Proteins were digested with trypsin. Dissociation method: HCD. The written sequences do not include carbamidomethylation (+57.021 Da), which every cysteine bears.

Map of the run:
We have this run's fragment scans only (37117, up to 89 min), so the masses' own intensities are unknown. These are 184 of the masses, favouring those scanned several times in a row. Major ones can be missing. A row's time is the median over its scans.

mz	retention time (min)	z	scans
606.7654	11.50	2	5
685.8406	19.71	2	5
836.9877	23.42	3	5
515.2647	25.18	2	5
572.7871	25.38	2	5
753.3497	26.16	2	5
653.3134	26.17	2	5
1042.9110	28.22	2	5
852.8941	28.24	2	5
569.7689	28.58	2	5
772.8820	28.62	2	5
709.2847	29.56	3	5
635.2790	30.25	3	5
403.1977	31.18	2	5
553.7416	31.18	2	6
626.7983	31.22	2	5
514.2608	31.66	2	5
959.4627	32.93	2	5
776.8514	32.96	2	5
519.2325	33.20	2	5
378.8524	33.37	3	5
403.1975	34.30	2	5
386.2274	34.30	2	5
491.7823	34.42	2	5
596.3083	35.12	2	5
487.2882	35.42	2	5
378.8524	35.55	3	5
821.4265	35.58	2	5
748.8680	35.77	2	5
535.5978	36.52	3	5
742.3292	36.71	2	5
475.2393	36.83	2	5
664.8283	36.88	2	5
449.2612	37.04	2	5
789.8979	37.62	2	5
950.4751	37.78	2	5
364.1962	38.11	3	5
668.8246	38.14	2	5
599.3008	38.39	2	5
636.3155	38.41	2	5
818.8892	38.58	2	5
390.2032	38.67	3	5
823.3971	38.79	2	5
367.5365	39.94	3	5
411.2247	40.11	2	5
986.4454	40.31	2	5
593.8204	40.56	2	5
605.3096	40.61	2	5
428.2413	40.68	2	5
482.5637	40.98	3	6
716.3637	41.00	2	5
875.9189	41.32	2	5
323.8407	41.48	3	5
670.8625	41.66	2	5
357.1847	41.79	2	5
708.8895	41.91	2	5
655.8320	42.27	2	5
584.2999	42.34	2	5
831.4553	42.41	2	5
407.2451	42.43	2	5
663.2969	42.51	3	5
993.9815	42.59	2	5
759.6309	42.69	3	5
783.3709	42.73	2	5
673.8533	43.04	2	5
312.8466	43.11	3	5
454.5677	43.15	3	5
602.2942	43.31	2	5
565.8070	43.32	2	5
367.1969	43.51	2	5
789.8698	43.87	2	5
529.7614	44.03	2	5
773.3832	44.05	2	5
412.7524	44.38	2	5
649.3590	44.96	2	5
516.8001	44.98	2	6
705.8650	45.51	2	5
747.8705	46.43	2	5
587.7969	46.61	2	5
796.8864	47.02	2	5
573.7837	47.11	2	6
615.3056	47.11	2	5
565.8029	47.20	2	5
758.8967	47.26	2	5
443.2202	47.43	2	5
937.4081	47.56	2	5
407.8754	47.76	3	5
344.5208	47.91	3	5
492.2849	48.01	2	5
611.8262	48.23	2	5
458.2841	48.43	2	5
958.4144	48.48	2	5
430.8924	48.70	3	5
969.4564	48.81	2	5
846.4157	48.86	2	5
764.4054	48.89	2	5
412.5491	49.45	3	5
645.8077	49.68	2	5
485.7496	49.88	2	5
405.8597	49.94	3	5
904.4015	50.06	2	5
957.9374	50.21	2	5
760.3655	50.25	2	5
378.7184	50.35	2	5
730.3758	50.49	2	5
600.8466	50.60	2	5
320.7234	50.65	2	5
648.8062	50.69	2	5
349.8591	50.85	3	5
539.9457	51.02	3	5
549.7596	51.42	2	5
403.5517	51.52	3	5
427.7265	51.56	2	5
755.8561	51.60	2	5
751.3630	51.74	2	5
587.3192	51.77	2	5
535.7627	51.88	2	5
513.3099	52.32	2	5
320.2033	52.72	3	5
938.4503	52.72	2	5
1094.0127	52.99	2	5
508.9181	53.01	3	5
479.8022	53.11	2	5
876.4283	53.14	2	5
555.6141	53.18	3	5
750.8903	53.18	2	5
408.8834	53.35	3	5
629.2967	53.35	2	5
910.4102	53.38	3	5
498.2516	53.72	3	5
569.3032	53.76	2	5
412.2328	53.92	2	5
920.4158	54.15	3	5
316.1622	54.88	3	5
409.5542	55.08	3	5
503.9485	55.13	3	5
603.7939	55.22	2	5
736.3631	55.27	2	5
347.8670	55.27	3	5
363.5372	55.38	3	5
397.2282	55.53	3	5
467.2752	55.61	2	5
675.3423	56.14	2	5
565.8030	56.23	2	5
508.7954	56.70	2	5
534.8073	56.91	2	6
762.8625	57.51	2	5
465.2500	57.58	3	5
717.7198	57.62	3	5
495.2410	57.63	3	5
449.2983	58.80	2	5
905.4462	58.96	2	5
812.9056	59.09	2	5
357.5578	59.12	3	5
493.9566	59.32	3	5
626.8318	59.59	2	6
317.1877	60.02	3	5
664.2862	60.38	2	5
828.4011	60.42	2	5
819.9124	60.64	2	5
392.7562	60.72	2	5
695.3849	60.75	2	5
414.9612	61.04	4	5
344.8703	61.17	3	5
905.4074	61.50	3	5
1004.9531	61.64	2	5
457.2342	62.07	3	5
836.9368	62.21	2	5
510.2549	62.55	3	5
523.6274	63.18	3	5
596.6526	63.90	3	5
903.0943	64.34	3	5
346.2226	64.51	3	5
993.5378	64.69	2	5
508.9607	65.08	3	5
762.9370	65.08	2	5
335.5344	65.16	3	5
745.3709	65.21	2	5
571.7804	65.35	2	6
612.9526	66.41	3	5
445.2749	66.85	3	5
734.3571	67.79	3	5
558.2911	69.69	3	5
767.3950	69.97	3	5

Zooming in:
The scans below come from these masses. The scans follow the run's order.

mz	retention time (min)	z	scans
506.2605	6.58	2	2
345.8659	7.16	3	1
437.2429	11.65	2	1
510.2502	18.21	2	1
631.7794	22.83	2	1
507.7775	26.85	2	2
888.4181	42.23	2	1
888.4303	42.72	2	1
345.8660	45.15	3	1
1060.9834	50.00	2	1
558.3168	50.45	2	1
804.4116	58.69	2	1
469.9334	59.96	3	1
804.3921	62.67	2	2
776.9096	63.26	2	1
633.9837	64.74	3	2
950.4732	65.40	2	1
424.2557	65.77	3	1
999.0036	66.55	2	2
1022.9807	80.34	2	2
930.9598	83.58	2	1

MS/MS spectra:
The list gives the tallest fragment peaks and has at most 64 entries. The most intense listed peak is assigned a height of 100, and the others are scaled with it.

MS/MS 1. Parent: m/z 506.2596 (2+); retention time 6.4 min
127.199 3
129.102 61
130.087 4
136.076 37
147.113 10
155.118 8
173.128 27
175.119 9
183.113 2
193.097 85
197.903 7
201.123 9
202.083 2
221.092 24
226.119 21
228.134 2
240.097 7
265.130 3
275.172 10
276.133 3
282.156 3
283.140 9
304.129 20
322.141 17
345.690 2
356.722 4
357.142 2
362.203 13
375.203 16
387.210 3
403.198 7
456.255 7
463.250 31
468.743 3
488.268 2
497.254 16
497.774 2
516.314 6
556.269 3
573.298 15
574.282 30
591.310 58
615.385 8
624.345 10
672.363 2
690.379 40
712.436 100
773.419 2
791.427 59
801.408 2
Ion assignments: 147.113 y1 +K, 275.172 y3 +GA, 362.203 y4 +S, 463.250 y5 +T, 591.310 y6 +Q, 690.379 y7 +V, 345.690 y7(2+), 791.427 y8 +T, 221.092 b2 +GY, 322.141 b3 +T, 129.102 y1-H2O, 130.087 y1-NH3, 201.123 y2-NH3, 573.298 y6-H2O, 574.282 y6-NH3, 672.363 y7-H2O, 773.419 y8-H2O, 387.210 y8-H2O(2+), 468.743 y9-H2O(2+), 304.129 b3-H2O, 403.198 b4-H2O, 193.097 a2, 497.254 parent-H2O(2+), 228.134 internal VQ, 136.076 immonium Y
Candidates: {"GYTVQTSGAK": "near certain"}

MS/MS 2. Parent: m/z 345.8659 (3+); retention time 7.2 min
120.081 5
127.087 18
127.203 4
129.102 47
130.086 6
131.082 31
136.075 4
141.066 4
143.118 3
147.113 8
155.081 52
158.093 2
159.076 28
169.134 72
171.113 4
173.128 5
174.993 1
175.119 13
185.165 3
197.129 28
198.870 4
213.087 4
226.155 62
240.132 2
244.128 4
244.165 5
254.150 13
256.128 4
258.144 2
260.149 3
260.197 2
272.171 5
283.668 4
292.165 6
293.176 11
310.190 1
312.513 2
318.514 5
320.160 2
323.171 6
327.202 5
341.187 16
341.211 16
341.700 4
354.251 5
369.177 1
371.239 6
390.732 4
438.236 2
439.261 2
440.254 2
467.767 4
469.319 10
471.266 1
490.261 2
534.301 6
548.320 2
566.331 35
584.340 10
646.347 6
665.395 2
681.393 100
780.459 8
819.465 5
Ion assignments: 244.165 y2 +KP, 171.113 y3(2+) +P, 469.319 y4 +K, 584.340 y5 +D, 681.393 y6 +P, 780.459 y7 +V, 390.732 y7(2+), 439.261 y8(2+) +P, 293.176 y8(3+), 467.767 y9(2+) +G, 159.076 b2 +TG, 256.128 b3 +P, 226.155 y2-H2O, 566.331 y5-H2O, 283.668 y5-H2O(2+), 141.066 b2-H2O, 131.082 a2, 254.150 internal GPV, 354.251 internal KPK, 438.236 internal PDKP
Candidates: {"TGPVPDKPKP": "near certain"}

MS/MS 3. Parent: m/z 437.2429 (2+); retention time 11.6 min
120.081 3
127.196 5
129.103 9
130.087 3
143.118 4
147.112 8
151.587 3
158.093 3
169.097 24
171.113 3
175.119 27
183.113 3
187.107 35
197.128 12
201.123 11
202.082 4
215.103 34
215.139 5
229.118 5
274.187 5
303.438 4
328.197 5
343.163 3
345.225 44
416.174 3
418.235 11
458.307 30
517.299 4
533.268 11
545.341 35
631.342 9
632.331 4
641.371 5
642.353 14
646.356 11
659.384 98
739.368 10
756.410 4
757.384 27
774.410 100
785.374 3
Ion assignments: 175.119 y1 +R, 274.187 y2 +V, 345.225 y3 +A, 458.307 y4 +I, 545.341 y5 +S, 659.384 y6 +N, 774.410 y7 +D, 215.103 b2 +VD, 416.174 b4 +NS, 158.093 y1-NH3, 328.197 y3-NH3, 641.371 y6-H2O, 642.353 y6-NH3, 757.384 y7-NH3, 187.107 a2, 143.118 internal AV-CO, 171.113 internal AV, 183.113 internal SI-H2O, 201.123 internal SI, 202.082 internal NS
Candidates: {"VDNSIAVR": "near certain"}

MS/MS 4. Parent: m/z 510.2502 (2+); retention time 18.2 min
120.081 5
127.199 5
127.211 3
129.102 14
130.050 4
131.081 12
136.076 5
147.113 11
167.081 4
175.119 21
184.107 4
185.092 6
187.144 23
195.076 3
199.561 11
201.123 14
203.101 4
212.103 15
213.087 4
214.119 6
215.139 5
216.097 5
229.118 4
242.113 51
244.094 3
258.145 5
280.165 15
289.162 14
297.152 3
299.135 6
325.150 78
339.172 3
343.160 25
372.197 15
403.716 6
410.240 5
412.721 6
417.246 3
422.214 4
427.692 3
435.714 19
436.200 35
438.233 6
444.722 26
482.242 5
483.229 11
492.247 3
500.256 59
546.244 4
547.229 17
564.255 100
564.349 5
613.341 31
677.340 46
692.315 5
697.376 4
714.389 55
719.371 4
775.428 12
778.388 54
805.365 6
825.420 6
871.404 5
Ion assignments: 175.119 y1 +R, 289.162 y2 +N, 436.200 y3 +M(+15.99), 564.255 y4 +Q, 677.340 y5 +L, 339.172 y5(2+), 778.388 y6 +T, 242.113 b2 +(+42.01)-AQ, 343.160 b3 +T, 372.197 y3-CH4SO, 500.256 y4-CH4SO, 546.244 y4-H2O, 547.229 y4-NH3, 613.341 y5-CH4SO, 714.389 y6-CH4SO, 444.722 y7-H2O(2+), 325.150 b3-H2O, 438.233 b4-H2O, 214.119 a2, 187.144 internal TL-CO, 215.139 internal TL
Candidates: {"(+42.01)-AQTLQM(+15.99)NR": "near certain"}

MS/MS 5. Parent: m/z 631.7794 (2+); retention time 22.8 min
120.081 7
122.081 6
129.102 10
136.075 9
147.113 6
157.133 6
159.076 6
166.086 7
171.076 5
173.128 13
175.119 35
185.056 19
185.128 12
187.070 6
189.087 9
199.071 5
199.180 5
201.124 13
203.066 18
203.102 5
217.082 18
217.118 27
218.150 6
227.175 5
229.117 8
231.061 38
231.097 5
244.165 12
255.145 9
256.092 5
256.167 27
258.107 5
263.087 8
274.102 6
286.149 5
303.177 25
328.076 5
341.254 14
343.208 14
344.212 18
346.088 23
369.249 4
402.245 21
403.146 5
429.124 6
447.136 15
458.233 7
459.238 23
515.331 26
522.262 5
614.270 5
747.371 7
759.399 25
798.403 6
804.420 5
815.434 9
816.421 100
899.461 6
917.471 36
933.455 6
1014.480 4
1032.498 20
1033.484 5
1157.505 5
Ion assignments: 175.119 y1 +R, 303.177 y2 +Q, 402.245 y3 +V, 515.331 y4 +L, 759.399 y6 +ED, 816.421 y7 +G, 917.471 y8 +T, 459.238 y8(2+), 1032.498 y9 +D, 231.061 b2 +DD, 346.088 b3 +D, 447.136 b4 +T, 286.149 y2-NH3, 798.403 y7-H2O, 899.461 y8-H2O, 1014.480 y9-H2O, 328.076 b3-H2O, 429.124 b4-H2O, 203.066 a2, 159.076 internal TG, 187.070 internal GE, 189.087 internal DT-CO, 199.071 internal DT-H2O, 201.124 internal DL-CO, 217.082 internal DT, 229.117 internal DL, 256.092 internal DTG-H2O, 274.102 internal DTG, 403.146 internal DTGE
Candidates: {"DDDTGEDLVQR": "near certain"}

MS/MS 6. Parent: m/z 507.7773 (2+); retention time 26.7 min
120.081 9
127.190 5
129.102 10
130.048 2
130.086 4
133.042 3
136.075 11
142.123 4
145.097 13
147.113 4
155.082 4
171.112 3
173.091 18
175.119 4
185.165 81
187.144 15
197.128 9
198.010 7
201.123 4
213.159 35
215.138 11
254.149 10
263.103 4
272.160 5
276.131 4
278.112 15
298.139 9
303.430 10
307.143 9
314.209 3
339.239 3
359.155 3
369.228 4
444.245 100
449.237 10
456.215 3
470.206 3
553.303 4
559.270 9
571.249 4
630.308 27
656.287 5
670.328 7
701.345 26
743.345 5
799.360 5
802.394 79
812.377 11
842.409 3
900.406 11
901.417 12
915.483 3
Ion assignments: 147.113 y1 +K, 444.245 y4 +PAE, 559.270 y5 +D, 630.308 y6 +A, 701.345 y7 +A, 802.394 y8 +T, 915.483 y9 +L, 213.159 b2 +VL, 314.209 b3 +T, 129.102 y1-H2O, 130.086 y1-NH3, 307.143 y6-NH3(2+), 449.237 y9-H2O(2+), 553.303 b6-H2O, 185.165 a2, 145.097 internal TA-CO, 155.082 internal TA-H2O, 173.091 internal TA, 187.144 internal LT-CO, 197.128 internal LT-H2O, 215.138 internal LT, 298.139 internal PAE, 359.155 internal TAAD
Candidates: {"VLTAADPAEK": "near certain"}

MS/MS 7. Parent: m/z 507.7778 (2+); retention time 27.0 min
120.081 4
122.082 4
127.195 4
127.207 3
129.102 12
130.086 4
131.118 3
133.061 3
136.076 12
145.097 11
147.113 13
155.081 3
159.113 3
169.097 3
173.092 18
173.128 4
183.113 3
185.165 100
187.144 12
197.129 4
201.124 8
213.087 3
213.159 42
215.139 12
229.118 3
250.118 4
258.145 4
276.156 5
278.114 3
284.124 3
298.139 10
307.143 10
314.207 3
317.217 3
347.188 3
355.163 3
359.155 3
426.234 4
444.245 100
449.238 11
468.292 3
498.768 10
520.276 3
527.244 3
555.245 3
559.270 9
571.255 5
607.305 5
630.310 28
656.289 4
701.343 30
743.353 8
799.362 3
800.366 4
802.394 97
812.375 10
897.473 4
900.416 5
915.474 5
The same precursor as scan 6 and at about the same time. Shared peaks include scan 6's b3, y1, y4, y5, y6, y7, y8 and y9.
Ion assignments: 147.113 y1 +K, 276.156 y2 +E, 347.188 y3 +A, 444.245 y4 +P, 559.270 y5 +D, 630.310 y6 +A, 701.343 y7 +A, 802.394 y8 +T, 915.474 y9 +L, 213.159 b2 +VL, 314.207 b3 +T, 129.102 y1-H2O, 130.086 y1-NH3, 258.145 y2-H2O, 426.234 y4-H2O, 307.143 y6-NH3(2+), 897.473 y9-H2O, 449.238 y9-H2O(2+), 185.165 a2, 498.768 parent-H2O(2+), 145.097 internal TA-CO, 155.081 internal TA-H2O, 169.097 internal PA, 173.092 internal TA, 187.144 internal LT-CO, 197.129 internal LT-H2O, 213.087 internal DP, 215.139 internal LT, 284.124 internal ADP, 298.139 internal PAE, 355.163 internal AADP, 359.155 internal TAAD
Candidates: {"VLTAADPAEK": "near certain"}

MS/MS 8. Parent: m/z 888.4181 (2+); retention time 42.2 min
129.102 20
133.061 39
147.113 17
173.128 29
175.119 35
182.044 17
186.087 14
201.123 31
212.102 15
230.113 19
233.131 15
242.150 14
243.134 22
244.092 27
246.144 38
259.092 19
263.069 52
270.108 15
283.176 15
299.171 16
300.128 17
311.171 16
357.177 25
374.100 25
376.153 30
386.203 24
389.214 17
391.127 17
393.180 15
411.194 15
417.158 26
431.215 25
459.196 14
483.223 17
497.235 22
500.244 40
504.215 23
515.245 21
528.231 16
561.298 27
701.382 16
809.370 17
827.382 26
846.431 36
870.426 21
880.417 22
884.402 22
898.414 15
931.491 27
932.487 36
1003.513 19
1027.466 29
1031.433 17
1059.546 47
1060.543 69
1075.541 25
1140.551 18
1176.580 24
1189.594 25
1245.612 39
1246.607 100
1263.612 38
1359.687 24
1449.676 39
Ion assignments: 175.119 y1 +R, 389.214 y3 +VD, 932.487 y8, 1003.513 y9 +A, 1060.543 y10 +G, 1189.594 y11 +E, 1246.607 y12 +G, 1359.687 y13 +L, 809.370 y15(2+) +EE, 417.158 b4, 270.108 b3-H2O, 212.102 internal GAT-H2O, 230.113 internal GAT, 244.092 internal GEG, 357.177 internal LGEG
Candidates: {"ASEELGEGATEAQ(+0.98)IVDR": "very likely"}

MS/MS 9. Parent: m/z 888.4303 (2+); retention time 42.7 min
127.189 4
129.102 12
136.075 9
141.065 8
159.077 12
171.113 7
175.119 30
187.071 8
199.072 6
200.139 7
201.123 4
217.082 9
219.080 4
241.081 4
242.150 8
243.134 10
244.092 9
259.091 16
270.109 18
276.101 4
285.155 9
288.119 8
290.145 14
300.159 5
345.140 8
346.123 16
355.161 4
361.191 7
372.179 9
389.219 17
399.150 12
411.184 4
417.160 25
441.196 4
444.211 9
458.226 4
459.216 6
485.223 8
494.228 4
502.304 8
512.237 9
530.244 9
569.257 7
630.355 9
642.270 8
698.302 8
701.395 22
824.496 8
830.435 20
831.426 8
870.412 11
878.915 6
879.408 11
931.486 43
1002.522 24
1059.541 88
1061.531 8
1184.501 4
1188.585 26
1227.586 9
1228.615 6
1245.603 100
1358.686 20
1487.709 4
Ion assignments: 175.119 y1 +R, 290.145 y2 +D, 389.219 y3 +V, 502.304 y4 +I, 630.355 y5 +Q, 701.395 y6 +A, 830.435 y7 +E, 931.486 y8 +T, 1002.522 y9 +A, 1059.541 y10 +G, 1188.585 y11 +E, 1245.603 y12 +G, 1358.686 y13 +L, 1487.709 y14 +E, 159.077 b2 +AS, 288.119 b3 +E, 417.160 b4 +E, 530.244 b5 +L, 1227.586 y12-H2O, 141.065 b2-H2O, 270.109 b3-H2O, 399.150 b4-H2O, 512.237 b5-H2O, 569.257 b6-H2O, 698.302 b7-H2O, 878.915 parent-H2O(2+), 879.408 parent-NH3(2+), 171.113 internal LG, 187.071 internal GE, 199.072 internal SE-H2O, 217.082 internal SE, 241.081 internal EE-H2O, 242.150 internal QI, 243.134 internal EL, 244.092 internal GEG, 259.091 internal EE, 346.123 internal SEE, 372.179 internal EEL
Candidates: {"ASEELGEGATEAQIVDR picked at isotope +1": "near certain"}

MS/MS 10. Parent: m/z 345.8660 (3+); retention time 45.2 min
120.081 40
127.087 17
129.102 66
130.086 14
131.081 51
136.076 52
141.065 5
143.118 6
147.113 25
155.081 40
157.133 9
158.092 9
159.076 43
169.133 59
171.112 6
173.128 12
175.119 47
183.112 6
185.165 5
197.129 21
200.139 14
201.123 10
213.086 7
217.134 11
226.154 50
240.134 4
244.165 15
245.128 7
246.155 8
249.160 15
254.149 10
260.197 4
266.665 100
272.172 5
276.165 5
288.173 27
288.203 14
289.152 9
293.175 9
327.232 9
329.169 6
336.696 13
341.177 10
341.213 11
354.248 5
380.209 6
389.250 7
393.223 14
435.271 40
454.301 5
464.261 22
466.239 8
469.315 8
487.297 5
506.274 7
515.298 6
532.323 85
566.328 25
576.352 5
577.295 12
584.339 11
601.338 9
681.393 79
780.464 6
Same precursor as scan 2, but 38 min later. Recurring here: scan 2's b2, y2, y3(2+), y4, y5, y6, y7 and y8(3+).
Ion assignments: 244.165 y2 +KP, 171.112 y3(2+) +P, 469.315 y4 +K, 584.339 y5 +D, 681.393 y6 +P, 780.464 y7 +V, 293.175 y8(3+) +P, 159.076 b2 +TG, 226.154 y2-H2O, 566.328 y5-H2O, 141.065 b2-H2O, 131.081 a2, 254.149 internal GPV, 354.248 internal KPK
Candidates: {"TGPVPDKPKP": "near certain"}

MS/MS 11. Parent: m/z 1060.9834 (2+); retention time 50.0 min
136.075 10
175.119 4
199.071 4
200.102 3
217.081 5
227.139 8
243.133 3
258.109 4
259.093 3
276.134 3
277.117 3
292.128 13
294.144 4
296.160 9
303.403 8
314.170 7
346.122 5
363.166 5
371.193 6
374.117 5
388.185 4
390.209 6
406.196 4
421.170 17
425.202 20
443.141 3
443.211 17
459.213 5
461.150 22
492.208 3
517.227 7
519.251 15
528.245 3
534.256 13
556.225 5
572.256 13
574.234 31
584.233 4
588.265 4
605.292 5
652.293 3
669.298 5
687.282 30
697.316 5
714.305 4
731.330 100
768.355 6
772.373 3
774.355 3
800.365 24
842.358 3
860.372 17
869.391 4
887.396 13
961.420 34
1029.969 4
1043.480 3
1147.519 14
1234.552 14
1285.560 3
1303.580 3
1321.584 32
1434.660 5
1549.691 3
Ion assignments: 175.119 y1 +R, 390.209 y3 +NT, 519.251 y4 +E, 731.330 y6 +PD, 860.372 y7 +E, 961.420 y8 +T, 1147.519 y10 +SV, 1234.552 y11 +S, 1321.584 y12 +S, 1434.660 y13 +I, 1549.691 y14 +D, 227.139 b2 +(+42.01)-AL, 314.170 b3 +S, 443.211 b4 +E, 572.256 b5 +E, 687.282 b6 +D, 800.365 b7 +I, 887.396 b8 +S, 714.305 y6-NH3, 842.358 y7-H2O, 1303.580 y12-H2O, 652.293 y12-H2O(2+), 296.160 b3-H2O, 425.202 b4-H2O, 869.391 b8-H2O, 772.373 a7, 199.071 internal SE-H2O, 217.081 internal SE, 259.093 internal EE, 346.122 internal SEE, 374.117 internal EED, 461.150 internal SEED
Candidates: {"(+42.01)-ALSEEDISSSVTEPDENTR": "near certain"}

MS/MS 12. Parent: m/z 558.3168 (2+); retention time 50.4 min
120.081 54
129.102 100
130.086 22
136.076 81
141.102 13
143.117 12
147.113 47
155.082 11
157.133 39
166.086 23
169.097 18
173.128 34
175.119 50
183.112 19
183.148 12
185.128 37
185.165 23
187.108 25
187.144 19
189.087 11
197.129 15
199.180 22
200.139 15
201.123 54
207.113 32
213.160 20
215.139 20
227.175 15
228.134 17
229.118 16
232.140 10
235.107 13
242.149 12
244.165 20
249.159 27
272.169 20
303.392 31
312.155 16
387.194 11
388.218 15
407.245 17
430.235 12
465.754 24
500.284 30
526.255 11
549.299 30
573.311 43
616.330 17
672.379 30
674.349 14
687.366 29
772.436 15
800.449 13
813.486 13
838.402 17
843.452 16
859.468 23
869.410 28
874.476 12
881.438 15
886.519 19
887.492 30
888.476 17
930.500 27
Ion assignments: no assignments
Candidates: no confident match

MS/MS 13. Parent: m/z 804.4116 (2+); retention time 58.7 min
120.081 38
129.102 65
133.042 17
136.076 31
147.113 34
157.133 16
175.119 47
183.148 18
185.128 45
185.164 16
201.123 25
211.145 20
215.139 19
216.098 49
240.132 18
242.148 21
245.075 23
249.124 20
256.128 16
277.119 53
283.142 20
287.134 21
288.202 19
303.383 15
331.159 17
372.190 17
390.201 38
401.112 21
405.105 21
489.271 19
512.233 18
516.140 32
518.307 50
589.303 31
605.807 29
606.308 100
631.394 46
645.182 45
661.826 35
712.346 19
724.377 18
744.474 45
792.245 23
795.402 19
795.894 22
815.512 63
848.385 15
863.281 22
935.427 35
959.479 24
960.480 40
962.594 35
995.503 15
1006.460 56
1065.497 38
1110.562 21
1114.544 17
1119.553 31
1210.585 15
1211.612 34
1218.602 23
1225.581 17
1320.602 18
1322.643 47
Ion assignments: 331.159 y3 +PSQ, 848.385 y7, 935.427 y8 +S, 1006.460 y9 +A, 1119.553 y10 +L, 1218.602 y11 +V, 277.119 b2 +EF, 390.201 b3 +I, 489.271 b4 +V, 216.098 y2-H2O, 372.190 b3-H2O, 249.124 a2, 795.402 parent-H2O(2+), 795.894 parent-NH3(2+), 120.081 immonium F, 133.042 immonium C(cam)
Candidates: {"EFIVLASTCQKPSQ": "near certain"}

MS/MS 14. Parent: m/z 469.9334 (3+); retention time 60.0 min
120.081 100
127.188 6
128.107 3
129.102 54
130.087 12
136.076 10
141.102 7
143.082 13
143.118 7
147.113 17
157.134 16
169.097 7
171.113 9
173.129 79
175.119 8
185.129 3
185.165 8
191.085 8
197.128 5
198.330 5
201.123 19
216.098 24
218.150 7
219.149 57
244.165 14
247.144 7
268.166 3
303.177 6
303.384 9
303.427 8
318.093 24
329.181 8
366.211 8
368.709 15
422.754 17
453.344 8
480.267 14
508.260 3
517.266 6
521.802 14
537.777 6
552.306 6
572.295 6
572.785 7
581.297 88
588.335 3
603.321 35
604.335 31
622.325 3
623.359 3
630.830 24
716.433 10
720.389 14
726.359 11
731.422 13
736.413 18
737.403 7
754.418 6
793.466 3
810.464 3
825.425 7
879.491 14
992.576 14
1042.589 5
Ion assignments: 147.113 y1 +K, 218.150 y2 +A, 588.335 y5 +EQL, 716.433 y6 +K, 879.491 y7 +Y, 992.576 y8 +L, 604.335 y10(2+) +SQ, 201.123 b2 +TV, 129.102 y1-H2O, 130.087 y1-NH3, 552.306 y9-NH3(2+), 173.129 a2, 329.181 internal SQL, 136.076 immonium Y
Candidates: {"TVSQLYKEQLAK": "near certain"}

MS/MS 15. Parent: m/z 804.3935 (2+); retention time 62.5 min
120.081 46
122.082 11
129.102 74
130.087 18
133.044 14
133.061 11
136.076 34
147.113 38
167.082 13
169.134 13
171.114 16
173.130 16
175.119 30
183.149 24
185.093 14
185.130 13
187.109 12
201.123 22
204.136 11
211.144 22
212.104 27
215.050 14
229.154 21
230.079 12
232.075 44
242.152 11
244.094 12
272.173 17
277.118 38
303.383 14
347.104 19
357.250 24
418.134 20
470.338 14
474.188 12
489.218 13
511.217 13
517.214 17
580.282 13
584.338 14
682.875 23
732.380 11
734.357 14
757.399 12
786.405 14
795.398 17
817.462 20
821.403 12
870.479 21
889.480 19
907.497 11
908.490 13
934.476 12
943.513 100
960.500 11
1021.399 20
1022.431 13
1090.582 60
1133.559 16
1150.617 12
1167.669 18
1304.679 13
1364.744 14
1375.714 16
Ion assignments: 147.113 y1 +K, 357.250 y3 +PI, 470.338 y4 +L, 943.513 y9, 1090.582 y10 +F, 1304.679 y12 +DV, 1375.714 y13 +A, 232.075 b2 +AC, 418.134 b4 +AD, 517.214 b5 +V, 1022.431 b10, 129.102 y1-H2O, 130.087 y1-NH3, 489.218 a5, 347.104 internal CAD, 474.188 internal PSSSD, 120.081 immonium F, 133.044 immonium C(cam)
Candidates: {"ACADVFPSSSDLPIK picked at isotope +1": "near certain"}

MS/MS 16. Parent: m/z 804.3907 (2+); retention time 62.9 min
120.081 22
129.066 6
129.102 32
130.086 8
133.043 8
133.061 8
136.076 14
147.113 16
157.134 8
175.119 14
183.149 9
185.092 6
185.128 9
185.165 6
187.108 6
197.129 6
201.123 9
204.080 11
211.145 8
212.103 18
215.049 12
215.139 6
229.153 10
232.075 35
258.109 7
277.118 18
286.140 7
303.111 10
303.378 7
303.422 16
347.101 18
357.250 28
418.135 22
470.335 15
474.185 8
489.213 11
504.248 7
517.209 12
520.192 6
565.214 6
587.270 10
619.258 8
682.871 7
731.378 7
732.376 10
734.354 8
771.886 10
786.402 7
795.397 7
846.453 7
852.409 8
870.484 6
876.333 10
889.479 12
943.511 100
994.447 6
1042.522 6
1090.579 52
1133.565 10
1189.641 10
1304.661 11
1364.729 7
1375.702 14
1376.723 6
Ion assignments: 147.113 y1 +K, 357.250 y3 +PI, 470.335 y4 +L, 846.453 y8, 943.511 y9 +P, 1090.579 y10 +F, 1189.641 y11 +V, 1304.661 y12 +D, 1375.702 y13 +A, 232.075 b2 +AC, 303.111 b3 +A, 418.135 b4 +D, 517.209 b5 +V, 129.102 y1-H2O, 130.086 y1-NH3, 204.080 a2, 489.213 a5, 183.149 internal LP-CO, 185.092 internal PS, 211.145 internal LP, 286.140 internal ADV, 347.101 internal CAD, 474.185 internal PSSSD, 587.270 internal PSSSDL, 120.081 immonium F, 133.043 immonium C(cam)
Candidates: {"ACADVFPSSSDLPIK picked at isotope +1": "near certain"}

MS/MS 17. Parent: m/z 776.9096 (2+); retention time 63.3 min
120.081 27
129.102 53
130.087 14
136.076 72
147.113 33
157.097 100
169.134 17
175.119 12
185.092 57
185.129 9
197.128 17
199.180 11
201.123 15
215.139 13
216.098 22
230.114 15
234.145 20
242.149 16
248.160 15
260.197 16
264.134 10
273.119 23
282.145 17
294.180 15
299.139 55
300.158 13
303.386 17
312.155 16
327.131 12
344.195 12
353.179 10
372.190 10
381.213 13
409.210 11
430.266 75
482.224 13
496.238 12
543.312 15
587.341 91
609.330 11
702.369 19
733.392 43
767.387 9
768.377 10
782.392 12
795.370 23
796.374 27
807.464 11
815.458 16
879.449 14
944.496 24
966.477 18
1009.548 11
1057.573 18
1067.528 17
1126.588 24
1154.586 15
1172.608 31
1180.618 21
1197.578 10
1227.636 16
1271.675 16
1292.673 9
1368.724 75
Ion assignments: 147.113 y1 +K, 248.160 y2 +T, 587.341 y5 +PIE, 702.369 y6 +D, 815.458 y7 +I, 944.496 y8 +E, 1057.573 y9 +I, 1172.608 y10 +D, 1271.675 y11 +V, 1368.724 y12 +P, 733.392 y13(2+) +P, 185.092 b2 +SP, 282.145 b3 +P, 381.213 b4 +V, 496.238 b5 +D, 609.330 b6 +I, 966.477 b9 +EID, 129.102 y1-H2O, 130.087 y1-NH3, 1154.586 y10-H2O, 264.134 b3-H2O, 157.097 a2, 169.134 internal PV-CO, 197.128 internal PV, 294.180 internal PPV, 312.155 internal PVD, 409.210 internal PPVD
Candidates: {"SPPVDIEIDPIETK": "near certain"}

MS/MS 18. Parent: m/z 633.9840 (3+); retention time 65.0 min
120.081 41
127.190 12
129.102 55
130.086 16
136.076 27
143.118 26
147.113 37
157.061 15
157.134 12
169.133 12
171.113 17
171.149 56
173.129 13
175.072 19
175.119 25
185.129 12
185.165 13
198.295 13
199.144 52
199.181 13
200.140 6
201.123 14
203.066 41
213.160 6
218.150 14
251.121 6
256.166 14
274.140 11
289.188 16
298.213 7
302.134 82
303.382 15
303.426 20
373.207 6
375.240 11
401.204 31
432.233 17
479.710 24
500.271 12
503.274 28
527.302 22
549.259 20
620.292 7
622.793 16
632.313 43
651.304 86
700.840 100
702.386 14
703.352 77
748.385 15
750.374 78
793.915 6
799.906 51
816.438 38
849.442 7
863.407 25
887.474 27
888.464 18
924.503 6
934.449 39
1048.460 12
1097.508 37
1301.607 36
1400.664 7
Ion assignments: 147.113 y1 +K, 218.150 y2 +A, 289.188 y3 +A, 620.292 y6 +ESD, 748.385 y7 +K, 863.407 y8 +D, 934.449 y9 +A, 1097.508 y10 +Y, 549.259 y10(2+), 622.793 y11(2+) +F, 1301.607 y12 +G, 651.304 y12(2+), 1400.664 y13 +V, 700.840 y13(2+), 750.374 y14(2+) +V, 799.906 y15(2+) +V, 849.442 y16(2+) +V, 203.066 b2 +SD, 302.134 b3 +V, 401.204 b4 +V, 500.271 b5 +V, 129.102 y1-H2O, 130.086 y1-NH3, 200.140 y2-H2O, 201.123 y2-NH3, 632.313 b12-NH3(2+), 175.072 a2, 274.140 a3, 373.207 a4, 171.149 internal VV-CO, 199.144 internal VV, 256.166 internal VVG, 298.213 internal VVV, 120.081 immonium F, 136.076 immonium Y
Candidates: {"SDVVVVGFYADKESDAAK": "near certain"}

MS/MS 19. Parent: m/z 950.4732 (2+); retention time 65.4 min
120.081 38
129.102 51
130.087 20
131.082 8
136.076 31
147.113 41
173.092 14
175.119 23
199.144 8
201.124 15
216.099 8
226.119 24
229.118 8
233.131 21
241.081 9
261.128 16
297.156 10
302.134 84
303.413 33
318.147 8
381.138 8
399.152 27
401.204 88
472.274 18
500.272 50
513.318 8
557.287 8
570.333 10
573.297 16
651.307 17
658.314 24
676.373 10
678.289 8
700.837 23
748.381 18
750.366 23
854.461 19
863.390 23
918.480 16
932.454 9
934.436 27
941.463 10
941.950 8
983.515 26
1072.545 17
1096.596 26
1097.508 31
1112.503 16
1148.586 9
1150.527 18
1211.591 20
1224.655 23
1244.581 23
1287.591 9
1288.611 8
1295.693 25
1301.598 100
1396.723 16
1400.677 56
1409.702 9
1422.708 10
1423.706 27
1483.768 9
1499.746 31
Same neutral mass as scan 18, at another charge and at about the same time. Shared peaks include scan 18's y7, y9, y10, y12, y12(2+), y13, y13(2+) and y14(2+).
Ion assignments: 147.113 y1 +K, 748.381 y7, 934.436 y9 +AD, 1097.508 y10 +Y, 1244.581 y11 +F, 1301.598 y12 +G, 651.307 y12(2+), 1400.677 y13 +V, 700.837 y13(2+), 1499.746 y14 +V, 750.366 y14(2+), 302.134 b3 +SDV, 401.204 b4 +V, 500.272 b5 +V, 1409.702 b13, 129.102 y1-H2O, 130.087 y1-NH3, 201.124 y2-NH3, 472.274 a5, 941.463 parent-H2O(2+), 941.950 parent-NH3(2+), 199.144 internal VV, 120.081 immonium F, 136.076 immonium Y
Candidates: {"SDVVVVGFYADKESDAAK": "near certain"}

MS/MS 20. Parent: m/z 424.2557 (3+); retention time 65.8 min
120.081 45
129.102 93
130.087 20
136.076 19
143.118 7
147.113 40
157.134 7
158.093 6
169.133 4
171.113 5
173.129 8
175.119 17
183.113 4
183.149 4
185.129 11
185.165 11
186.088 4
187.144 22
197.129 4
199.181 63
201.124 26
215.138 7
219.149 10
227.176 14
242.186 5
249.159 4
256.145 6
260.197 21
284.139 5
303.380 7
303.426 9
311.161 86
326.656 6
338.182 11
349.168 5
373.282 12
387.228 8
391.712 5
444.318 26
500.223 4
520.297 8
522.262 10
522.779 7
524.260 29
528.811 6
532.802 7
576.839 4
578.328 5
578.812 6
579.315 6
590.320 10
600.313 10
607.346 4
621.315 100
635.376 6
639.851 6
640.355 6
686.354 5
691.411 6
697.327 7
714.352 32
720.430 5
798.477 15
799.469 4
Ion assignments: 147.113 y1 +K, 260.197 y2 +L, 373.282 y3 +L, 187.144 y3(2+), 444.318 y4 +A, 528.811 y9(2+), 215.138 b2 +TI, 600.313 b5 +RDN, 714.352 b6 +N, 129.102 y1-H2O, 130.087 y1-NH3, 242.186 y2-H2O, 520.297 y9-NH3(2+), 576.839 y10-NH3(2+), 197.129 b2-H2O, 697.327 b6-NH3, 349.168 b6-NH3(2+), 686.354 a6, 500.223 internal RDNN
Candidates: {"TIRDNNLALLK": "near certain"}

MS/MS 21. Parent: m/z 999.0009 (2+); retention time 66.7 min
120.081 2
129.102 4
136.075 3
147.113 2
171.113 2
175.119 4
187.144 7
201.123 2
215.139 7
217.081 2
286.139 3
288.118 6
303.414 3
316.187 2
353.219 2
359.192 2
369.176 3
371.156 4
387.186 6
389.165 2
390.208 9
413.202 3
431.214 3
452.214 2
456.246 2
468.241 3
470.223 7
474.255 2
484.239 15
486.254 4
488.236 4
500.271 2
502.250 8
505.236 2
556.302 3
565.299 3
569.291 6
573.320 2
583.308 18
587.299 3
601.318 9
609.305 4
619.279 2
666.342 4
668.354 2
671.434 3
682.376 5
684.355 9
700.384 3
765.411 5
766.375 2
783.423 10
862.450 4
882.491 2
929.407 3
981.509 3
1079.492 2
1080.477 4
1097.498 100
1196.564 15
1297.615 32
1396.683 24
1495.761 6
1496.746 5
Ion assignments: 175.119 y1 +R, 390.208 y3 +SQ, 505.236 y4 +D, 619.279 y5 +N, 929.407 y7 +YF, 1097.498 y9 +PA, 1196.564 y10 +V, 1297.615 y11 +T, 1396.683 y12 +V, 1495.761 y13 +V, 215.139 b2 +TI, 316.187 b3 +T, 431.214 b4 +D, 502.250 b5 +A, 601.318 b6 +V, 700.384 b7 +V, 1079.492 y9-H2O, 1080.477 y9-NH3, 413.202 b4-H2O, 484.239 b5-H2O, 583.308 b6-H2O, 682.376 b7-H2O, 783.423 b8-H2O, 882.491 b9-H2O, 187.144 a2, 474.255 a5, 573.320 a6, 171.113 internal AV, 201.123 internal VT, 217.081 internal TD, 286.139 internal DAV, 288.118 internal TDA, 387.186 internal TDAV, 120.081 immonium F, 136.075 immonium Y
Candidates: {"TITDAVVTVPAYFNDSQR": "near certain"}

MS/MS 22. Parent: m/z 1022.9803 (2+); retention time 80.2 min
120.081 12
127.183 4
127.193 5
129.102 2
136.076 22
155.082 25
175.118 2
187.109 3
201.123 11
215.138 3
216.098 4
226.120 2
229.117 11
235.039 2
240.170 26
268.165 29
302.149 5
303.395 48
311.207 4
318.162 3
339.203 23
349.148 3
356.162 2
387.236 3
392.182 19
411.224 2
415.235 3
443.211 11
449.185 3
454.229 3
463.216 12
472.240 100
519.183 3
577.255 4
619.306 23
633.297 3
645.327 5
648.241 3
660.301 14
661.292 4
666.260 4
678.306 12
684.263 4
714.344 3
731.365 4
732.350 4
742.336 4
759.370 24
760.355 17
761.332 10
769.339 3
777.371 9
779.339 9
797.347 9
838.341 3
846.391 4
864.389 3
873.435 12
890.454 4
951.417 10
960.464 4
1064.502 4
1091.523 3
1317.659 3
Ion assignments: 318.162 y3 +IAD, 472.240 y5 +PG, 619.306 y6 +F, 229.117 b2 +DL, 392.182 b3 +Y, 463.216 b4 +A, 577.255 b5 +N, 678.306 b6 +T, 777.371 b7 +V, 890.454 b8 +L, 1091.523 b11 +SGG, 454.229 y5-H2O, 660.301 b6-H2O, 759.370 b7-H2O, 760.355 b7-NH3, 873.435 b8-NH3, 960.464 b9-NH3, 201.123 a2, 155.082 internal PG, 216.098 internal NT, 268.165 internal PGI, 302.149 internal FPG, 339.203 internal PGIA, 349.148 internal YAN, 415.235 internal FPGI, 449.185 internal M(+15.99)FPG, 120.081 immonium F, 136.076 immonium Y
Candidates: {"DLYANTVLSGGSTM(+15.99)FPGIAD": "near certain"}

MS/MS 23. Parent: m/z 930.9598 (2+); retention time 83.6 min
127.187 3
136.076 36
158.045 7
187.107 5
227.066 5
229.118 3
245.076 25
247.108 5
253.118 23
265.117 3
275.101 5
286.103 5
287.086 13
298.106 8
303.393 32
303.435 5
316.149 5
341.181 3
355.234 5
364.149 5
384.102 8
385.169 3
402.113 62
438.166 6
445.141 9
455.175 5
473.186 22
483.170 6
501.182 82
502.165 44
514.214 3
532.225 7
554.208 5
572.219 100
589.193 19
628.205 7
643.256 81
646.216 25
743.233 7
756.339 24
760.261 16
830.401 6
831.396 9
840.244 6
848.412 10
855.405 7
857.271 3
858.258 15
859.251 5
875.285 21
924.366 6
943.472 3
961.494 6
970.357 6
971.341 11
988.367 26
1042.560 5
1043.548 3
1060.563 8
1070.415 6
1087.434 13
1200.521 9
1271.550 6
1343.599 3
Ion assignments: no assignments
Candidates: unassigned

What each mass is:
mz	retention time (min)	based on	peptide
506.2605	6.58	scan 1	GYTVQTSGAK
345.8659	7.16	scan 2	TGPVPDKPKP
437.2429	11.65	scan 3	VDNSIAVR
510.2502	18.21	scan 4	(+42.01)-AQTLQM(+15.99)NR
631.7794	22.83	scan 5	DDDTGEDLVQR
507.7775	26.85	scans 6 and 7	VLTAADPAEK
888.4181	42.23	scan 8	ASEELGEGATEAQ(+0.98)IVDR
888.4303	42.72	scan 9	ASEELGEGATEAQIVDR picked at isotope +1
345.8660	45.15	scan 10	TGPVPDKPKP
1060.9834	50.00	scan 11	(+42.01)-ALSEEDISSSVTEPDENTR
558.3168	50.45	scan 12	unlabelled
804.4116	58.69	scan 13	EFIVLASTCQKPSQ
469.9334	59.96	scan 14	TVSQLYKEQLAK
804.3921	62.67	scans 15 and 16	ACADVFPSSSDLPIK picked at isotope +1
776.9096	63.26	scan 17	SPPVDIEIDPIETK
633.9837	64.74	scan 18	SDVVVVGFYADKESDAAK
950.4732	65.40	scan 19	SDVVVVGFYADKESDAAK
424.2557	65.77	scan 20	TIRDNNLALLK
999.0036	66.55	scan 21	TITDAVVTVPAYFNDSQR
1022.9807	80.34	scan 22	DLYANTVLSGGSTM(+15.99)FPGIAD
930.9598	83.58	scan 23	unlabelled